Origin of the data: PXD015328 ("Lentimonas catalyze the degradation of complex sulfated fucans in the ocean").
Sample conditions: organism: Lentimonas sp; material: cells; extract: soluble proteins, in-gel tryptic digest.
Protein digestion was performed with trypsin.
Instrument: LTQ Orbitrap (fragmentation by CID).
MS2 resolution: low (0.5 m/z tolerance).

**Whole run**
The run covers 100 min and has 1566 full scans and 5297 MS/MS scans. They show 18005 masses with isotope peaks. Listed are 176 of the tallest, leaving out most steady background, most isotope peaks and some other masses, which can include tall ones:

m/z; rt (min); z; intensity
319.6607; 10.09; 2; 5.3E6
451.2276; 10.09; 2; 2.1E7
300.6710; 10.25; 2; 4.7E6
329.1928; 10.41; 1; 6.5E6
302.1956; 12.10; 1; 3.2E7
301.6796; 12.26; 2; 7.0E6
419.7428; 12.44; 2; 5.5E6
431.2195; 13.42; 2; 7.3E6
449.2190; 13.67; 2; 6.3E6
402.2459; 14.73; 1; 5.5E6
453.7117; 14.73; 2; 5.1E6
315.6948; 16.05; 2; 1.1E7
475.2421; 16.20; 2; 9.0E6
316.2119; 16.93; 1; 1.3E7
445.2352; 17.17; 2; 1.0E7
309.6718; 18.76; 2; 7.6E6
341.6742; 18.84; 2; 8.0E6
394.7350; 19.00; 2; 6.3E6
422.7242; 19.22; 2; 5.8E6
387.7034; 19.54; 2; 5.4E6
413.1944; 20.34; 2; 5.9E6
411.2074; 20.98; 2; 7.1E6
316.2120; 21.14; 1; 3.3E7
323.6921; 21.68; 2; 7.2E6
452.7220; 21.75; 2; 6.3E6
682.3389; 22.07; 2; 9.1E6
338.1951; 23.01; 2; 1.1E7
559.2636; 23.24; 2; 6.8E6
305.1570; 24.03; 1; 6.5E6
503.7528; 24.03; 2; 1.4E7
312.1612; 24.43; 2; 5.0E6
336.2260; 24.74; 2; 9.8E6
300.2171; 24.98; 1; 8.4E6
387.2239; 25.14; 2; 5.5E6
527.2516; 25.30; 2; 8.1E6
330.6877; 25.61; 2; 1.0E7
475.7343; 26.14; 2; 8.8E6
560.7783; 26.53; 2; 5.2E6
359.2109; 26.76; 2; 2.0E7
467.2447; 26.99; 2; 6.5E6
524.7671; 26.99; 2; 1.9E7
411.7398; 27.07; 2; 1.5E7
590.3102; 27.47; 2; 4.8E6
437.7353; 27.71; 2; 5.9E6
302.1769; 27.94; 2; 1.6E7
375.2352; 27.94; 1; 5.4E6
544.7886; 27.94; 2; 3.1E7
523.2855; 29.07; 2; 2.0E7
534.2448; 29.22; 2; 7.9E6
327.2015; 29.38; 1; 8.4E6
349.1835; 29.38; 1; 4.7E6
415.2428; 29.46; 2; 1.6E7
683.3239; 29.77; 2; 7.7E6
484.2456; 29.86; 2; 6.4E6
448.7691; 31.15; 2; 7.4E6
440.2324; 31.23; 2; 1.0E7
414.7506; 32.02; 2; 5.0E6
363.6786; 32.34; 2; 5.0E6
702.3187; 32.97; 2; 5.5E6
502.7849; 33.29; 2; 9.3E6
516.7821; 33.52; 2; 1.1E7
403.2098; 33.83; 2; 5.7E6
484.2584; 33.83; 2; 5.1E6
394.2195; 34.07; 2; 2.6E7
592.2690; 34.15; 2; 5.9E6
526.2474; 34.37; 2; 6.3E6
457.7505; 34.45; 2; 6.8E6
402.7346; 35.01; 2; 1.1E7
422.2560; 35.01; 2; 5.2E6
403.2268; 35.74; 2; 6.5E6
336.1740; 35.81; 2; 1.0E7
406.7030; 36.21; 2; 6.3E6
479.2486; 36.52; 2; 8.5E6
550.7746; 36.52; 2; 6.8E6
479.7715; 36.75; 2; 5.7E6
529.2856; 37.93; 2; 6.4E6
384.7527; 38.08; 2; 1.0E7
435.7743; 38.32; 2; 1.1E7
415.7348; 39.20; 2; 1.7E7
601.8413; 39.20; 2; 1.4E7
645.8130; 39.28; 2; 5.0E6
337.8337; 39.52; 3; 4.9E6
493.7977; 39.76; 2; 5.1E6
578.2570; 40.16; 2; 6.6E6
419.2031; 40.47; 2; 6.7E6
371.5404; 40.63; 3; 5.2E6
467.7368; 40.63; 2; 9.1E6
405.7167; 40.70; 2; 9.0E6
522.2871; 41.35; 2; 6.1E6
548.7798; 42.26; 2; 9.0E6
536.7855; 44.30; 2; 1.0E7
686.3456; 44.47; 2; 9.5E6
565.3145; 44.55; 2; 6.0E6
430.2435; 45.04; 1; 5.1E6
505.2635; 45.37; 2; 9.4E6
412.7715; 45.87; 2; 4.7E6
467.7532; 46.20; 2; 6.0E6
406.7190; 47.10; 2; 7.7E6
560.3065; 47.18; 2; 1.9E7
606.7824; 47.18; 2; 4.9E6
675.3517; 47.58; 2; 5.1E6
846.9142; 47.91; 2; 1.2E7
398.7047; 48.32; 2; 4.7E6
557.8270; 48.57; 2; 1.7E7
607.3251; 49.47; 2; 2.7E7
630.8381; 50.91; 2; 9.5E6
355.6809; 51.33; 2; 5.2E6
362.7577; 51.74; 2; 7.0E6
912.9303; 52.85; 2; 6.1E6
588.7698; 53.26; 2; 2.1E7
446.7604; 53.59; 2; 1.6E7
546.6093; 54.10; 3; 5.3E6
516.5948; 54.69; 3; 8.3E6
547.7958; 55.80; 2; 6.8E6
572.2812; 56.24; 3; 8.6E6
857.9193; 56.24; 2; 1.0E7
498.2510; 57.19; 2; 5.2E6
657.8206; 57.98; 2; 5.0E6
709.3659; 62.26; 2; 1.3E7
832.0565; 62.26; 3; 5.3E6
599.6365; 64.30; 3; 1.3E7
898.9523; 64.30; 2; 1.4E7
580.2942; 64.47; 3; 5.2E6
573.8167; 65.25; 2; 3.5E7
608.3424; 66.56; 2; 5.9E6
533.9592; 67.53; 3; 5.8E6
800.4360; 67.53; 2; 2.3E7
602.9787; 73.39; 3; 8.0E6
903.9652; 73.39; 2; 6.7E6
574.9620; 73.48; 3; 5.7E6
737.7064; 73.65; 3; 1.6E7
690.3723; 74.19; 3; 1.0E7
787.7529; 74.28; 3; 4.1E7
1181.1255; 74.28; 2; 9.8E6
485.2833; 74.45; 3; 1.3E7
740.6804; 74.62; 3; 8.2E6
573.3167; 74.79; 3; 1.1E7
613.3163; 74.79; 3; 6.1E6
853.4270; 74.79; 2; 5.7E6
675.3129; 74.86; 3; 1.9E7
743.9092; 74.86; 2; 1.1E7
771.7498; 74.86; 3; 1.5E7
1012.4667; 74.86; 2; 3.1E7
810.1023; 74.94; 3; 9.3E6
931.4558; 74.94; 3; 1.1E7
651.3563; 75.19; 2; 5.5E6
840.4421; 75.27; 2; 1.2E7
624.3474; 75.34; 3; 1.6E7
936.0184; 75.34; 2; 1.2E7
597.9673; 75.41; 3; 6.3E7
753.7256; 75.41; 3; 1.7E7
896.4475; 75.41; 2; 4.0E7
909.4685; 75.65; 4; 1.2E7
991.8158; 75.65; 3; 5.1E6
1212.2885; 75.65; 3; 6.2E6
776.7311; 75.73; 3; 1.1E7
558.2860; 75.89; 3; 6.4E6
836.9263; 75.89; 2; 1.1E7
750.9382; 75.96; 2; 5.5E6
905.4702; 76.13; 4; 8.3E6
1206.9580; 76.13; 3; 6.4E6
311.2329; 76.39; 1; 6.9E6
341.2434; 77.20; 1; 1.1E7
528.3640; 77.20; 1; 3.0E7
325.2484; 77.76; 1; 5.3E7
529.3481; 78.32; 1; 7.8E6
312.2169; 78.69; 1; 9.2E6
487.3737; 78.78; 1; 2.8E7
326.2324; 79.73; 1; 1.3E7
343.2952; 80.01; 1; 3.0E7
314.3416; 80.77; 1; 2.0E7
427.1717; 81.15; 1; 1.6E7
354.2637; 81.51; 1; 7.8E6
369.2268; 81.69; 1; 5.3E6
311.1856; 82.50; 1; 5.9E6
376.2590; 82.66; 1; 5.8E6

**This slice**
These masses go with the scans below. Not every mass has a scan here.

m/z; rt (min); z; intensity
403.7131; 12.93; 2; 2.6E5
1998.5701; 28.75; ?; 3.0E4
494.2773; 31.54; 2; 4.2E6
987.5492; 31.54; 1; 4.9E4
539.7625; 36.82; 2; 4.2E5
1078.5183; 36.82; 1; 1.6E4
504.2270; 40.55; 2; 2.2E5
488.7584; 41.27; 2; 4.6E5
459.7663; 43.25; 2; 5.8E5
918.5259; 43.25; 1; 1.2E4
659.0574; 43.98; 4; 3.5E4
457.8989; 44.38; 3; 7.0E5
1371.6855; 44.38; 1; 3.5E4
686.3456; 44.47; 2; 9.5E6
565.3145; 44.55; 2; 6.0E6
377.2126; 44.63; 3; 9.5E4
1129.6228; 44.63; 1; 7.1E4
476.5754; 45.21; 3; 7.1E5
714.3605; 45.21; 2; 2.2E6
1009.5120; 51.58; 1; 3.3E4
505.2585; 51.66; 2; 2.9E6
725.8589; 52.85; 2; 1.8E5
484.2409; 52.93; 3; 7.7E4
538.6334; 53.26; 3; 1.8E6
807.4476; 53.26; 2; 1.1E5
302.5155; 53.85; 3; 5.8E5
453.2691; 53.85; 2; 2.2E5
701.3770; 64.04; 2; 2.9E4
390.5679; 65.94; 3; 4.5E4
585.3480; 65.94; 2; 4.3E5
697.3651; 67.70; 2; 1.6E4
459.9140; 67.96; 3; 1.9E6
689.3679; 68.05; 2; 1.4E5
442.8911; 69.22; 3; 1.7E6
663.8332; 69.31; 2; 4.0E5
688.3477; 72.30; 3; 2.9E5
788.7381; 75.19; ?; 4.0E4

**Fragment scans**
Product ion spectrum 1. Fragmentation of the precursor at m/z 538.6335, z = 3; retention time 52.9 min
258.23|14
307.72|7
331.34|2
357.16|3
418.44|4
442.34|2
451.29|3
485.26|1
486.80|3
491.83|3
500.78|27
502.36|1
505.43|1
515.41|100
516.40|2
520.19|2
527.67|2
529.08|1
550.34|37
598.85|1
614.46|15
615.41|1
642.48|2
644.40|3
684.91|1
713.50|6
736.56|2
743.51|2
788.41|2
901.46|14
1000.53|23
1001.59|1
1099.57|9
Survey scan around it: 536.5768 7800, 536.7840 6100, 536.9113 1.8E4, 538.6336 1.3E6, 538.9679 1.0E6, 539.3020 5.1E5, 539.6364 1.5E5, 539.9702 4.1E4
Interpreted peaks: 418.44 = y4, 515.41 = y5 +P, 614.46 = y6 +V, 307.72 = y6++, 713.50 = y7 +V, 258.23 = b3 +AAD, 357.16 = b4 +V, 788.41 = b8, 901.46 = b9 +L, 451.29 = b9++, 1000.53 = b10 +V, 500.78 = b10++, 1099.57 = b11 +V, 550.34 = b11++, 442.34 = b9-H2O++, 516.40 = y5 isotope, 615.41 = y6 isotope, 1001.59 = b10 isotope
Peptide matches:
1. AADVKDTSLVVPSGVR (very strong)

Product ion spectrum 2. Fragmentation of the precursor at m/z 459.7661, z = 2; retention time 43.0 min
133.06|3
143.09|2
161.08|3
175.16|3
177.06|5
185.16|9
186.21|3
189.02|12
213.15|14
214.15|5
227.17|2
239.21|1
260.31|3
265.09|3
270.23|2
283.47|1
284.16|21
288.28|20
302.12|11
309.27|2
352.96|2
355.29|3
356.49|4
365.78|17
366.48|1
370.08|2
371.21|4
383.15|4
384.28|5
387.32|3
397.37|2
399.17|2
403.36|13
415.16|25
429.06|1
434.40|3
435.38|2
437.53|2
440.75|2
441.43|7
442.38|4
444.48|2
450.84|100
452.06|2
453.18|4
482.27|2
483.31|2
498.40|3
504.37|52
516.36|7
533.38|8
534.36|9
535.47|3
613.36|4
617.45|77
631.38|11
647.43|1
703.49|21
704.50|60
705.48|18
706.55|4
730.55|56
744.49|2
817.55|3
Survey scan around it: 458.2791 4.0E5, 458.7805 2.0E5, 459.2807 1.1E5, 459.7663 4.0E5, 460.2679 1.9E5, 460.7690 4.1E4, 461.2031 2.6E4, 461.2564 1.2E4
Interpreted peaks: 175.16 = y1 +R, 288.28 = y2 +I, 403.36 = y3 +D, 504.37 = y4 +T, 617.45 = y5 +I, 730.55 = y6 +I, 365.78 = y6++, 189.02 = b2 +ST, 302.12 = b3 +I, 516.36 = b5 +IT, 631.38 = b6 +D, 744.49 = b7 +I, 270.23 = y2-H2O, 284.16 = b3-H2O, 498.40 = b5-H2O, 613.36 = b6-H2O, 161.08 = a2, 387.32 = a4, 450.84 = p-H2O++
Peptide matches:
1. STIITDIR (very strong)

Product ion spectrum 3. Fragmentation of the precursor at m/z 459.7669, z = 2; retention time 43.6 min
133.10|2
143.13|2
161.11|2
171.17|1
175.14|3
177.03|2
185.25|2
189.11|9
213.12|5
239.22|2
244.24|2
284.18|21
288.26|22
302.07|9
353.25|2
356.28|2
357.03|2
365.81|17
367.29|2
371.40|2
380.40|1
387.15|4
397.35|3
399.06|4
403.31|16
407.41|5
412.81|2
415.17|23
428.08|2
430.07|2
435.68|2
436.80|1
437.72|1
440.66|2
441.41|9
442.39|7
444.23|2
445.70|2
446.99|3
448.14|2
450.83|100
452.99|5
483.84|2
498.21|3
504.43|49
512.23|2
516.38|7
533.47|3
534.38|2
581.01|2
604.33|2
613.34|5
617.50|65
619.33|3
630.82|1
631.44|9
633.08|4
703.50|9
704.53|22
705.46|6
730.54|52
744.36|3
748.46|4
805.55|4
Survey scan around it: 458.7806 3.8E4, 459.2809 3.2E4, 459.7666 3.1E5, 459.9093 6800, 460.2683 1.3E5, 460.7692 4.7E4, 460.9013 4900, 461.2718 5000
The same precursor as scan 2. Recurring here: scan 2's b7, y1, y2, y3, y4, y5, y6 and y6++.
Interpreted peaks: 175.14 = y1 +R, 288.26 = y2 +I, 403.31 = y3 +D, 504.43 = y4 +T, 617.50 = y5 +I, 730.54 = y6 +I, 365.81 = y6++, 189.11 = b2 +ST, 302.07 = b3 +I, 516.38 = b5 +IT, 631.44 = b6 +D, 744.36 = b7 +I, 284.18 = b3-H2O, 397.35 = b4-H2O, 613.34 = b6-H2O, 161.11 = a2, 450.83 = p-H2O++
Peptide matches:
1. STIITDIR (very strong)

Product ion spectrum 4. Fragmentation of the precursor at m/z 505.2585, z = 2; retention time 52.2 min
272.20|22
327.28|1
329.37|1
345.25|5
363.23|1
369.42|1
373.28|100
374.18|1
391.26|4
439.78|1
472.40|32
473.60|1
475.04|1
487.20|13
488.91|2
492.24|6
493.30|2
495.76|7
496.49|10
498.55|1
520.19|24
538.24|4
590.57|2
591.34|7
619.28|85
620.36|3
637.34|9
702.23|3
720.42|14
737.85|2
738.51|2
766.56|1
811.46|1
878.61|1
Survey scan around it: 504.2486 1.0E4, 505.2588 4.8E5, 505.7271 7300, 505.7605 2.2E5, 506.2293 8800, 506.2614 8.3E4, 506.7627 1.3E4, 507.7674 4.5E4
Interpreted peaks: 272.20 = y2 +PR, 373.28 = y3 +T, 472.40 = y4 +V, 619.28 = y5 +F, 391.26 = b4, 538.24 = b5 +F, 637.34 = b6 +V, 520.19 = b5-H2O, 720.42 = b7-H2O, 496.49 = p-H2O++, 374.18 = y3 isotope, 620.36 = y5 isotope
Peptide matches:
1. EGGFFVTPR (very strong)

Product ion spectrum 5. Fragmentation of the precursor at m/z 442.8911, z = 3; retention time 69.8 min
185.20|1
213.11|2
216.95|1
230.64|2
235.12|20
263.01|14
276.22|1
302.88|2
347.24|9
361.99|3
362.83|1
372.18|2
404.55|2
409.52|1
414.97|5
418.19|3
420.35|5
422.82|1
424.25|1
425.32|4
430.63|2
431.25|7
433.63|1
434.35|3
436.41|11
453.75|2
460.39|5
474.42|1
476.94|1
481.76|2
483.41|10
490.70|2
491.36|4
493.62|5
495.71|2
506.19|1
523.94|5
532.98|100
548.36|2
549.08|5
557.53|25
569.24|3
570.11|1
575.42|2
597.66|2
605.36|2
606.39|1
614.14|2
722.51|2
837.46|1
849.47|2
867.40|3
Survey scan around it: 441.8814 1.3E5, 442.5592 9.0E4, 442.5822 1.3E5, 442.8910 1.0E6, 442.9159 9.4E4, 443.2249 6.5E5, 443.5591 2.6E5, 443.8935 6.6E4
Interpreted peaks: 420.35 = y4, 605.36 = y6 +QG, 867.40 = y8 +VY, 434.35 = y8++, 557.53 = y10++ +M(ox)V, 460.39 = b4, 722.51 = b6 +VY, 361.99 = b6++, 532.98 = b10++, 606.39 = y6 isotope
Peptide matches:
1. GRM(ox)VVYQGGTSR (strong)

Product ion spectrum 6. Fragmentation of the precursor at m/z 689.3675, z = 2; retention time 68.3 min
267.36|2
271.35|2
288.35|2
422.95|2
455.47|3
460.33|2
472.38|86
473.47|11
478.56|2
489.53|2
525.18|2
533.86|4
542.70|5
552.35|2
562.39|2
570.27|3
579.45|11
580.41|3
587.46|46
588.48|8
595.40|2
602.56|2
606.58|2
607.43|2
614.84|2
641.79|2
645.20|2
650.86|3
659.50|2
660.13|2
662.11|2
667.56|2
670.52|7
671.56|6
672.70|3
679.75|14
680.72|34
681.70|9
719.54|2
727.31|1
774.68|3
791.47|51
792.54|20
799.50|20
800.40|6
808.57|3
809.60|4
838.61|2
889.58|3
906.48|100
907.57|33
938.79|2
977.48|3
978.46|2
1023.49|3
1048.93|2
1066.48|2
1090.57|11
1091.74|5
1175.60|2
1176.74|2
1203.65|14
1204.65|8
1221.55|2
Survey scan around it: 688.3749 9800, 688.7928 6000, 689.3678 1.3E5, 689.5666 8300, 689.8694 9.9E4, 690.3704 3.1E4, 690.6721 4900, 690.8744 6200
Interpreted peaks: 472.38 = y4, 587.46 = y5 +D, 799.50 = y7 +PD, 478.56 = y8++ +R, 579.45 = b4, 791.47 = b6 +PD, 906.48 = b7 +D, 977.48 = b8 +A, 1090.57 = b9 +I, 1203.65 = b10 +I, 455.47 = y4-NH3, 562.39 = b4-NH3, 889.58 = b7-NH3, 1175.60 = a10, 680.72 = p-H2O++, 473.47 = y4 isotope, 580.41 = b4 isotope, 588.48 = y5 isotope, 792.54 = b6 isotope, 800.40 = y7 isotope, 907.57 = b7 isotope, 1091.74 = b9 isotope, 1204.65 = b10 isotope
Peptide matches:
1. FFQRPDDAIIR (very strong)

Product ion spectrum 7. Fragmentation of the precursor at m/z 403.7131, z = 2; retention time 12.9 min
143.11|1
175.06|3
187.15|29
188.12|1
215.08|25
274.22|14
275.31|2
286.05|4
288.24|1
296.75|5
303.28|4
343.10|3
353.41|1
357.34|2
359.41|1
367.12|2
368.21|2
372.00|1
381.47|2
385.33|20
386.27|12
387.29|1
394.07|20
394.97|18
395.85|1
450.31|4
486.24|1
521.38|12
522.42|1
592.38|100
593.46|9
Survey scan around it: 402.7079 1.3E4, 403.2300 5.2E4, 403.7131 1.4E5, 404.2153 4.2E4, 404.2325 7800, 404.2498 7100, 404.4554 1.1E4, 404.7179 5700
Interpreted peaks: 175.06 = y1 +R, 303.28 = y2 +Q, 450.31 = y3 +M(ox), 521.38 = y4 +A, 592.38 = y5 +A, 296.75 = y5++, 215.08 = b2 +TL, 357.34 = b4 +AA, 187.15 = a2, 522.42 = y4 isotope, 593.46 = y5 isotope
Peptide matches:
1. TLAAM(ox)QR (very strong)

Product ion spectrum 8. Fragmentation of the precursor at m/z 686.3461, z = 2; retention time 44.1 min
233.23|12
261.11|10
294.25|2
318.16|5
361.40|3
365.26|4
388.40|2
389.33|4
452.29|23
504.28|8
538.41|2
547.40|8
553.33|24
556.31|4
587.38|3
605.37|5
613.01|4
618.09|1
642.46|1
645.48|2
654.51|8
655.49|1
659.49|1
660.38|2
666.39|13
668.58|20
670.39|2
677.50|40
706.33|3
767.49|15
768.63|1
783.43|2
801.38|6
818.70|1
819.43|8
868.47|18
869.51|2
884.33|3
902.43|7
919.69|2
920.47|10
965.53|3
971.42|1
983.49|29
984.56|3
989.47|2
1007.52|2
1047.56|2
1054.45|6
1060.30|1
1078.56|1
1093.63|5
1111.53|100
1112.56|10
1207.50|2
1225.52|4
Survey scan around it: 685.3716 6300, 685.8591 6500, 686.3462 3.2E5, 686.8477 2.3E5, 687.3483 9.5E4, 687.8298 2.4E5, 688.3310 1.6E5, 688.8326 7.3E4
Interpreted peaks: 294.25 = y2 +M(ox)K, 365.26 = y3 +A, 452.29 = y4 +S, 553.33 = y5 +T, 666.39 = y6 +L, 767.49 = y7 +T, 868.47 = y8 +T, 983.49 = y9 +D, 1054.45 = y10 +A, 1111.53 = y11 +G, 556.31 = y11++, 613.01 = y12++ +I, 261.11 = b2 +FI, 318.16 = b3 +G, 389.33 = b4 +A, 504.28 = b5 +D, 605.37 = b6 +T, 706.33 = b7 +T, 819.43 = b8 +L, 920.47 = b9 +T, 1007.52 = b10 +S, 1078.56 = b11 +A, 1225.52 = b12 +M(ox), 965.53 = y9-H2O, 1093.63 = y11-H2O, 547.40 = y11-H2O++, 587.38 = b6-H2O, 801.38 = b8-H2O, 902.43 = b9-H2O, 989.47 = b10-H2O, 233.23 = a2, 677.50 = p-H2O++, 768.63 = y7 isotope, 869.51 = y8 isotope, 984.56 = y9 isotope, 1112.56 = y11 isotope
Peptide matches:
1. FIGADTTLTSAM(ox)K (very strong)

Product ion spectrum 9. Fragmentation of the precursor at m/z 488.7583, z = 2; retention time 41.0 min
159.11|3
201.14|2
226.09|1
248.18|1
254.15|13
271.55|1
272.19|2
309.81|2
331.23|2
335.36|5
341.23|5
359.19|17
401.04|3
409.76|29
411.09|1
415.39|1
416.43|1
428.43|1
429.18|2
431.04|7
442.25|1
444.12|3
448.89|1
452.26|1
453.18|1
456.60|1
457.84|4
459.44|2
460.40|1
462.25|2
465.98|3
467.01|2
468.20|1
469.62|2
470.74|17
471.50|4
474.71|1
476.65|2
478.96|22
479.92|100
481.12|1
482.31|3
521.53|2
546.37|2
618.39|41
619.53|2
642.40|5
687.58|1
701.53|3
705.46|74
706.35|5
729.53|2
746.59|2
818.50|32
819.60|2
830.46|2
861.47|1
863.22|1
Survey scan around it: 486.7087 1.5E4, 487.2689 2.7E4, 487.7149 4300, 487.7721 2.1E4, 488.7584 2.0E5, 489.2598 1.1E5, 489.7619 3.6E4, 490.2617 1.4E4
Interpreted peaks: 335.36 = y3 +STK, 618.39 = y5 +PW, 705.46 = y6 +S, 818.50 = y7 +I, 409.76 = y7++, 272.19 = b3 +GTI, 359.19 = b4 +S, 642.40 = b6 +PW, 254.15 = b3-H2O, 341.23 = b4-H2O, 479.92 = p-H2O++, 619.53 = y5 isotope, 706.35 = y6 isotope, 819.60 = y7 isotope
Peptide matches:
1. GTISPWSTK (very strong)

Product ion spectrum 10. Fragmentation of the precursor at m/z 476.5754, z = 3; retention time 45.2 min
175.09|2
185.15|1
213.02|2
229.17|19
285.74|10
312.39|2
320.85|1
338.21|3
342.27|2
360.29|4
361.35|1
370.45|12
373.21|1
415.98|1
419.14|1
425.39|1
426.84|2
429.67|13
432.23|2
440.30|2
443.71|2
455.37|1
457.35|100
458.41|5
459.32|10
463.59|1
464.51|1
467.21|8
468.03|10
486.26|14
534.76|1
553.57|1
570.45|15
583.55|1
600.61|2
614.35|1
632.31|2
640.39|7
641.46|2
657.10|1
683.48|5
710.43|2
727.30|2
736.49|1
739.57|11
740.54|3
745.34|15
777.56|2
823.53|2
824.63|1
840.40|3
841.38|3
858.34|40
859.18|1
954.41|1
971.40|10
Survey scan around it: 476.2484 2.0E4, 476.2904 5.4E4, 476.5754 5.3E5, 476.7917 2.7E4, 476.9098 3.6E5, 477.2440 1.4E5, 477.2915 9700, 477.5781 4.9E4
Interpreted peaks: 360.29 = y3 +ANR, 457.35 = y4 +P, 229.17 = y4++, 285.74 = y5++ +I, 683.48 = y6 +I, 745.34 = b7, 858.34 = b8 +I, 429.67 = b8++, 971.40 = b9 +I, 486.26 = b9++, 840.40 = b8-H2O, 841.38 = b8-NH3, 570.45 = y5 or b11++, 361.35 = y3 isotope, 458.41 = y4 isotope, 859.18 = b8 isotope
Peptide matches:
1. NGETDEVIIPANR (very strong)

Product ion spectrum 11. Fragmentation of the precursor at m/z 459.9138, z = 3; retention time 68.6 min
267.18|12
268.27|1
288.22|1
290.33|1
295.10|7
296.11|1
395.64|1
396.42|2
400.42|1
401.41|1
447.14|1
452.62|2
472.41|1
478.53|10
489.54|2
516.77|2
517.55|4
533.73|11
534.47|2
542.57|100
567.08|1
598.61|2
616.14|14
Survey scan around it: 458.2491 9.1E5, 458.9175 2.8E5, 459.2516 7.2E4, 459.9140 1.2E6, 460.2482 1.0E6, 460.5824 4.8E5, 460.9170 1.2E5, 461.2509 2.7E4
Interpreted peaks: 478.53 = y8++, 542.57 = y9++ +Q, 616.14 = y10++ +F, 295.10 = b2 +FF, 267.18 = a2, 533.73 = y9-H2O++ or y9-NH3++
Peptide matches:
1. FFQRPDDAIIR (very strong)

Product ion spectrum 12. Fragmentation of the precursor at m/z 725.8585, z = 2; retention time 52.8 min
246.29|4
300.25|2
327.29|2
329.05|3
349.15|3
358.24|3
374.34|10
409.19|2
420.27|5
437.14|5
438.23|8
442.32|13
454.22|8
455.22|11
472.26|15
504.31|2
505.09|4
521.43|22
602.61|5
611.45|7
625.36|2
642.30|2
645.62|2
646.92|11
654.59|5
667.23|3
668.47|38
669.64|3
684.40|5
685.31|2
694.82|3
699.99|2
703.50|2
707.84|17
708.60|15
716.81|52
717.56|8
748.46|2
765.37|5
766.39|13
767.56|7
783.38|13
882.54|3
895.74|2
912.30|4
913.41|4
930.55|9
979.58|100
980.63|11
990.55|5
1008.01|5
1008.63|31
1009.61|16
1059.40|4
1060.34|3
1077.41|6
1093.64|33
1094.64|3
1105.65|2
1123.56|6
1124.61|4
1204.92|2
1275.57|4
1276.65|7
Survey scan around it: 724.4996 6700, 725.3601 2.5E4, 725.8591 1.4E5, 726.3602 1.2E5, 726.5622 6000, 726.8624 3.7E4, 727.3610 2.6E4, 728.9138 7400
Interpreted peaks: 246.29 = y2 +AR, 374.34 = y3 +Q, 521.43 = y4 +F, 668.47 = y5 +F, 882.54 = y7 +DV, 979.58 = y8 +P, 1093.64 = y9 +N, 611.45 = y10++ +Q, 646.92 = y11++ +A, 358.24 = b4, 472.26 = b5 +N, 684.40 = b7 +PD, 783.38 = b8 +V, 930.55 = b9 +F, 1276.65 = b12 +FQA, 504.31 = y4-NH3, 454.22 = b5-H2O, 455.22 = b5-NH3, 765.37 = b8-H2O, 766.39 = b8-NH3, 716.81 = p-H2O++, 669.64 = y5 isotope, 685.31 = b7 isotope, 980.63 = y8 isotope, 1094.64 = y9 isotope
Peptide matches:
1. GTAQNPDVFFQAR (very strong)

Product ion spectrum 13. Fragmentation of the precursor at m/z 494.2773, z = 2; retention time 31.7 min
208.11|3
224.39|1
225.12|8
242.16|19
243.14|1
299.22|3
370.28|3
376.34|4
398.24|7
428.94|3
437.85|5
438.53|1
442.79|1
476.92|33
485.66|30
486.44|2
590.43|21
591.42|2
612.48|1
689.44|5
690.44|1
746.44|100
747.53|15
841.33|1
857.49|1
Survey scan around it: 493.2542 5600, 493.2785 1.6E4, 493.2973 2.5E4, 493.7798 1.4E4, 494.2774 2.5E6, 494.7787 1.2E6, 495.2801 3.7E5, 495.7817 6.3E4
Interpreted peaks: 376.34 = y3 +NDK, 590.43 = y5 +TI, 689.44 = y6 +V, 746.44 = y7 +G, 437.85 = y8++ +Q, 242.16 = b2 +LQ, 299.22 = b3 +G, 398.24 = b4 +V, 612.48 = b6 +TI, 857.49 = y8-NH3, 428.94 = y8-H2O++, 225.12 = b2-NH3, 370.28 = a4, 485.66 = p-H2O++, 591.42 = y5 isotope, 690.44 = y6 isotope, 747.53 = y7 isotope
Peptide matches:
1. LQGVTINDK (very strong)

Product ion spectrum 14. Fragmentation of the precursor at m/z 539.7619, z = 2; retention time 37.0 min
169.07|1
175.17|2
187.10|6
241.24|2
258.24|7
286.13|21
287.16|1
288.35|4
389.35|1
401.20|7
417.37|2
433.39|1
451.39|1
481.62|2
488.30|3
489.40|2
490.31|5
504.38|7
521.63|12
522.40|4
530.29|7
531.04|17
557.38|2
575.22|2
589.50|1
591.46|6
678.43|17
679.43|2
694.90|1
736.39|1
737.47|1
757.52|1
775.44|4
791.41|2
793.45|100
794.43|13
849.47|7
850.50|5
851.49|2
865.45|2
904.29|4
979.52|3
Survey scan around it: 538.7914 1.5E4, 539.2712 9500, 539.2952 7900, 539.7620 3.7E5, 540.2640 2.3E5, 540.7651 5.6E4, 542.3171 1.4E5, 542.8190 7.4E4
Interpreted peaks: 175.17 = y1 +R, 288.35 = y2 +I, 417.37 = y3 +E, 504.38 = y4 +S, 591.46 = y5 +S, 678.43 = y6 +S, 793.45 = y7 +D, 979.52 = y8 +W, 490.31 = y8++, 286.13 = b2 +VW, 401.20 = b3 +D, 488.30 = b4 +S, 791.41 = b7 +SSE, 775.44 = y7-H2O, 258.24 = a2, 531.04 = p-H2O++, 679.43 = y6 isotope, 794.43 = y7 isotope
Peptide matches:
1. VWDSSSEIR (very strong)

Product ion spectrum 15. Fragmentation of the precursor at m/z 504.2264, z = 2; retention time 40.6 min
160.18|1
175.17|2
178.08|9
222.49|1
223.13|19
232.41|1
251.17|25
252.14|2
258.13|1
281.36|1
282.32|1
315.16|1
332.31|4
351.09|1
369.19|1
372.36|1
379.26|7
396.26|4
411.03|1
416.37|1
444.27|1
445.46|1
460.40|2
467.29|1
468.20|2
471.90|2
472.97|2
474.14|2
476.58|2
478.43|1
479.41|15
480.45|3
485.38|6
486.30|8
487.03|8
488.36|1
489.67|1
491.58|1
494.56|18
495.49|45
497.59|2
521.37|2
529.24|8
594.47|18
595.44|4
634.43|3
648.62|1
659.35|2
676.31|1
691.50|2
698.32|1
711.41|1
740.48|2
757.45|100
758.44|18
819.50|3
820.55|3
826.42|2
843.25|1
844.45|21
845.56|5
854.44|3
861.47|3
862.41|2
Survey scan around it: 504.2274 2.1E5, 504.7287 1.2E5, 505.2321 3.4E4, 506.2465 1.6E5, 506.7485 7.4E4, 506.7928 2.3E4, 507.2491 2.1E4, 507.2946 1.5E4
Interpreted peaks: 332.31 = y3 +GQK, 479.41 = y4 +F, 594.47 = y5 +D, 757.45 = y6 +Y, 379.26 = y6++, 844.45 = y7 +S, 251.17 = b2 +YS, 529.24 = b4 +YD, 861.47 = b7 +FGQ, 826.42 = y7-H2O, 396.26 = b3-H2O, 223.13 = a2, 495.49 = p-H2O++, 480.45 = y4 isotope, 595.44 = y5 isotope, 758.44 = y6 isotope, 845.56 = y7 isotope
Peptide matches:
1. YSYDFGQK (very strong)

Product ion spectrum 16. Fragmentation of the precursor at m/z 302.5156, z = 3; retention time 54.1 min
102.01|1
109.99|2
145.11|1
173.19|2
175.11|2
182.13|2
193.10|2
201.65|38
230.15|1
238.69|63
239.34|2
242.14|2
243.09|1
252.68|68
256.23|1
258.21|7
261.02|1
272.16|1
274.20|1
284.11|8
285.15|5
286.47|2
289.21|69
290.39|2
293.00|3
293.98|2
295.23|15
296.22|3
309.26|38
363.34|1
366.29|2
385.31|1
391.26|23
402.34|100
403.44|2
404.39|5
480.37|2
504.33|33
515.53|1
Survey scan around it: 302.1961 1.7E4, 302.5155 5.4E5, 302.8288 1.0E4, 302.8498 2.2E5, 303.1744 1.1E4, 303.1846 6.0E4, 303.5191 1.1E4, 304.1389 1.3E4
Interpreted peaks: 289.21 = y2 +NR, 402.34 = y3 +L, 201.65 = y3++, 258.21 = y4++ +L, 391.26 = b4, 504.33 = b5 +L, 252.68 = b5++, 309.26 = b6++ +L, 109.99 = imm(H), 403.44 = y3 isotope
Peptide matches:
1. GHPVLLNR (very strong)

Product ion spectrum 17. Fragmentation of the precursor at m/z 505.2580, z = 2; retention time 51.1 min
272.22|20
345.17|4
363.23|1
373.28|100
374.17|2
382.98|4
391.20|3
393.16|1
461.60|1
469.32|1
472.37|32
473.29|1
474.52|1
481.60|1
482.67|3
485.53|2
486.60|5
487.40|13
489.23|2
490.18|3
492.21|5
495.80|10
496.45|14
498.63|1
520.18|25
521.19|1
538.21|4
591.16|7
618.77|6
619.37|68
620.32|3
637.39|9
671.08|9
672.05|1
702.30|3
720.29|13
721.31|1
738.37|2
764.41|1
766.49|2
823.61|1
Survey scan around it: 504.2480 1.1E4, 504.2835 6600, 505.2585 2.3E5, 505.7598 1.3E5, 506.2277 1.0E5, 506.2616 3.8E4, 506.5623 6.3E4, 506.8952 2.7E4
Same precursor as scan 4. Recurring here: that scan's b4, b5, b6, y2, y3, y4 and y5.
Interpreted peaks: 272.22 = y2 +PR, 373.28 = y3 +T, 472.37 = y4 +V, 619.37 = y5 +F, 766.49 = y6 +F, 391.20 = b4, 538.21 = b5 +F, 637.39 = b6 +V, 738.37 = b7 +T, 520.18 = b5-H2O, 720.29 = b7-H2O, 496.45 = p-H2O++, 374.17 = y3 isotope, 473.29 = y4 isotope, 521.19 = b5-H2O isotope, 620.32 = y5 isotope, 721.31 = b7-H2O isotope
Peptide matches:
1. EGGFFVTPR (very strong)

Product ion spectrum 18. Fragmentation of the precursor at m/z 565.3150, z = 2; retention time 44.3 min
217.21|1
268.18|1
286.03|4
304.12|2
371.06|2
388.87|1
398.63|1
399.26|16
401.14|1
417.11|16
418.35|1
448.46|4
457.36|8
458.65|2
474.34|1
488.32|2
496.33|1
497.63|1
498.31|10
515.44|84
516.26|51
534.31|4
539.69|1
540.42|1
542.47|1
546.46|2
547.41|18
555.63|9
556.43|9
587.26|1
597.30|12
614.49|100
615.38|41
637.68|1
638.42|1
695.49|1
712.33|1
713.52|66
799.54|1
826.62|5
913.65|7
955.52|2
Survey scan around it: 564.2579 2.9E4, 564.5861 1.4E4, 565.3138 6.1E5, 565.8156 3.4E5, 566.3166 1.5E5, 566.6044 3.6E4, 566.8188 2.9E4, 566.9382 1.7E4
Relative to scan 1, the neutral mass is about 484.26 Da lighter. Shared peaks include scan 1's y5, y6 and y7. Shifted by that mass: that scan's b9 to 417.11 (b4 here).
Interpreted peaks: 515.44 = y5, 614.49 = y6 +V, 713.52 = y7 +V, 826.62 = y8 +L, 913.65 = y9 +S, 457.36 = y9++, 417.11 = b4, 955.52 = b10, 448.46 = y9-H2O++, 286.03 = b3-H2O, 399.26 = b4-H2O, 597.30 = b6-H2O, 498.31 = b5-H2O or y5-NH3, 556.43 = p-H2O++
Peptide matches:
1. DTSLVVPSGVR (very strong)

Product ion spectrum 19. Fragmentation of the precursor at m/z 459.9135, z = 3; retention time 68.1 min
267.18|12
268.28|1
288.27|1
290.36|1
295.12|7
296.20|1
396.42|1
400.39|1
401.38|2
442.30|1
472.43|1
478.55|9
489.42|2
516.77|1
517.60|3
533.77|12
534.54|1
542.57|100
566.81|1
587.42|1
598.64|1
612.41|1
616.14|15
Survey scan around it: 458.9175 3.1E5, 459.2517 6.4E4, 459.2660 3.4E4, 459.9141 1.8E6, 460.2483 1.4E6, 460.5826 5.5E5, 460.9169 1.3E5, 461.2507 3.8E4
The same precursor as scan 11. The peaks in common include scan 11's b2, y8++, y9++ and y10++.
Interpreted peaks: 478.55 = y8++, 542.57 = y9++ +Q, 616.14 = y10++ +F, 295.12 = b2 +FF, 267.18 = a2, 533.77 = y9-NH3++ or y9-H2O++
Peptide matches:
1. FFQRPDDAIIR (very strong)

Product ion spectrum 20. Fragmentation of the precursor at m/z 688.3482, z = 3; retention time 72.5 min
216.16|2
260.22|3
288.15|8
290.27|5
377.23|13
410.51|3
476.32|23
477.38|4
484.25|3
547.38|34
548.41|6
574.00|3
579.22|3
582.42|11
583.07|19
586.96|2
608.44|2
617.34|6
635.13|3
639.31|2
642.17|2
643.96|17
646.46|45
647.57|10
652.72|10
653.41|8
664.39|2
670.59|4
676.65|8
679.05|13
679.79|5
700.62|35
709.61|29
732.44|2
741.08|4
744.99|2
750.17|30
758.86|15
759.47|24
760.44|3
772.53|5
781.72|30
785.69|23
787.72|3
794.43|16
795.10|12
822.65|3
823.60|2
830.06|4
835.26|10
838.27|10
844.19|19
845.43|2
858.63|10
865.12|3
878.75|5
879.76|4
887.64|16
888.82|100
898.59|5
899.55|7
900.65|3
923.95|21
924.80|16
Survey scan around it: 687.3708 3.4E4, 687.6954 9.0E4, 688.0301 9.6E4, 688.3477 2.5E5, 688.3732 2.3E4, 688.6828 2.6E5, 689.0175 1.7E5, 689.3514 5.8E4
Interpreted peaks: 290.27 = y2 +DR, 377.23 = y3 +S, 476.32 = y4 +V, 547.38 = y5 +A, 646.46 = y6 +V, 759.47 = y7 +I, 664.39 = y15++, 781.72 = y17++ +PH, 838.27 = y18++ +I, 888.82 = y19++ +T, 288.15 = b2 +TW, 617.34 = b13++, 652.72 = b14++ +A, 709.61 = b15++ +I, 758.86 = b16++ +V, 794.43 = b17++ +A, 844.19 = b18++ +V, 887.64 = b19++ +S, 643.96 = b14-H2O++, 700.62 = b15-H2O++, 750.17 = b16-H2O++, 785.69 = b17-H2O++, 260.22 = a2, 477.38 = y4 isotope, 548.41 = y5 isotope, 647.57 = y6 isotope, 760.44 = y7 isotope
Peptide matches:
1. TWTIPHGGGGPGDAIVAVSDR (very strong)

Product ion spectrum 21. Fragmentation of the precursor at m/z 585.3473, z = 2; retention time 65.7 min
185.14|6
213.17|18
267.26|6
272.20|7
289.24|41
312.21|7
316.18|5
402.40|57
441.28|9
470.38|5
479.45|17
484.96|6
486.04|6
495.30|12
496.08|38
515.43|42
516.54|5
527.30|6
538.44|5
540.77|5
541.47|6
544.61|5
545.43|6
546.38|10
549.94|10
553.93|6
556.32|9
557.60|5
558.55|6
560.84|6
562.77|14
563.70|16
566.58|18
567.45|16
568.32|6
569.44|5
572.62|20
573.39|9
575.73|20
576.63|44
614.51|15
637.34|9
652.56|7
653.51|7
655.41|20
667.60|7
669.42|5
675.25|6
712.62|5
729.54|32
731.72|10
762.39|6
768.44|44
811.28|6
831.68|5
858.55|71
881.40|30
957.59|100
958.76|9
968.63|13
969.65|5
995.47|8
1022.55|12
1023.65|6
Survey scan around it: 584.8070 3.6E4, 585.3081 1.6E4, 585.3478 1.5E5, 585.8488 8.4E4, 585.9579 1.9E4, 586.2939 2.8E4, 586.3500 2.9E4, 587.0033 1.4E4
Interpreted peaks: 289.24 = y2 +NR, 402.40 = y3 +L, 515.43 = y4 +L, 614.51 = y5 +V, 729.54 = y6 +D, 858.55 = y7 +E, 957.59 = y8 +V, 479.45 = y8++, 213.17 = b2 +VL, 312.21 = b3 +V, 441.28 = b4 +E, 556.32 = b5 +D, 655.41 = b6 +V, 768.44 = b7 +L, 272.20 = y2-NH3, 538.44 = b5-H2O, 637.34 = b6-H2O, 185.14 = a2, 576.63 = p-H2O++, 516.54 = y4 isotope, 958.76 = y8 isotope
Peptide matches:
1. VLVEDVLLNR (very strong)

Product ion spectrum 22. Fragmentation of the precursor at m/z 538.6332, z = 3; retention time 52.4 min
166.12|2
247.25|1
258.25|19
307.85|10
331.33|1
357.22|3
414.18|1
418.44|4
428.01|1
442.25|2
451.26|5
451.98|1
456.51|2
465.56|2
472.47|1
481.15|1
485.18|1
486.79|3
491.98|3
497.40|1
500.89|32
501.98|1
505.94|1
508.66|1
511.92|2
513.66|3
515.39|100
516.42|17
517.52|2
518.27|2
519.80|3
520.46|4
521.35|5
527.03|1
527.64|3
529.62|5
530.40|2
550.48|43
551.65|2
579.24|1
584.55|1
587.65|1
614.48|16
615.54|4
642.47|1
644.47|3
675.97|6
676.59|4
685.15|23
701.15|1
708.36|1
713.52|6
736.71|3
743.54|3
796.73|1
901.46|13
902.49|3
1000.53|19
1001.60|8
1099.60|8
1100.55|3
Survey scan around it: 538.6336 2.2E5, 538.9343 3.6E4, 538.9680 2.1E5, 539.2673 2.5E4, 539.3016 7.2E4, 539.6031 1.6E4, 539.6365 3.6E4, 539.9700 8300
Same precursor as scan 1 and at about the same time. Recurring here: scan 1's b10++, b11, b11++, y4, y5, y6, y6++ and y7.
Interpreted peaks: 418.44 = y4, 515.39 = y5 +P, 614.48 = y6 +V, 307.85 = y6++, 713.52 = y7 +V, 736.71 = y14++, 258.25 = b3 +AAD, 357.22 = b4 +V, 901.46 = b9, 451.26 = b9++, 1000.53 = b10 +V, 500.89 = b10++, 1099.60 = b11 +V, 550.48 = b11++, 491.98 = b10-H2O++, 516.42 = y5 isotope, 615.54 = y6 isotope, 902.49 = b9 isotope, 1001.60 = b10 isotope, 1100.55 = b11 isotope
Peptide matches:
1. AADVKDTSLVVPSGVR (very strong)

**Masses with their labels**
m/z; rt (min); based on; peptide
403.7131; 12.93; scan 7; TLAAM(ox)QR
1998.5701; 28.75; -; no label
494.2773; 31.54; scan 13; LQGVTINDK
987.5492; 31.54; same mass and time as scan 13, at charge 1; LQGVTINDK
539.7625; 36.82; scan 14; VWDSSSEIR
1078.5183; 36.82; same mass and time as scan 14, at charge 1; VWDSSSEIR
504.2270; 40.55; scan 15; YSYDFGQK
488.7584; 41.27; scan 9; GTISPWSTK
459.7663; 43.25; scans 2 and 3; STIITDIR
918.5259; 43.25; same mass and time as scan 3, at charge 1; STIITDIR
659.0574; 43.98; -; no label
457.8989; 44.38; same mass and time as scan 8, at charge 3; FIGADTTLTSAM(ox)K
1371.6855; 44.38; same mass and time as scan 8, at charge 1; FIGADTTLTSAM(ox)K
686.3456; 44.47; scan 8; FIGADTTLTSAM(ox)K
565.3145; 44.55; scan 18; DTSLVVPSGVR
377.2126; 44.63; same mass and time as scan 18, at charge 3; DTSLVVPSGVR
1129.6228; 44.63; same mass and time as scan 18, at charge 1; DTSLVVPSGVR
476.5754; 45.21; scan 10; NGETDEVIIPANR
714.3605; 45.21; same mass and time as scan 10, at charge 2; NGETDEVIIPANR
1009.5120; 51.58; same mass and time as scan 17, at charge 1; EGGFFVTPR
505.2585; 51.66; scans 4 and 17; EGGFFVTPR
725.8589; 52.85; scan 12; GTAQNPDVFFQAR
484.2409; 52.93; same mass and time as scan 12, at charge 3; GTAQNPDVFFQAR
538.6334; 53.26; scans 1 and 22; AADVKDTSLVVPSGVR
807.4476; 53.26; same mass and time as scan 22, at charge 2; AADVKDTSLVVPSGVR
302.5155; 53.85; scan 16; GHPVLLNR
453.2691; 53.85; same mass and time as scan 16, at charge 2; GHPVLLNR
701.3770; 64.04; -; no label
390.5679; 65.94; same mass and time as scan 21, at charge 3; VLVEDVLLNR
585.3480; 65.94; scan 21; VLVEDVLLNR
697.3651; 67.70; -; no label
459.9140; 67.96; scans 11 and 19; FFQRPDDAIIR
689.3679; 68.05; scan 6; FFQRPDDAIIR
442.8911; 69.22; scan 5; GRM(ox)VVYQGGTSR
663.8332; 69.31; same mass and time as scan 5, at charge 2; GRM(ox)VVYQGGTSR
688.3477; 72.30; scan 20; TWTIPHGGGGPGDAIVAVSDR
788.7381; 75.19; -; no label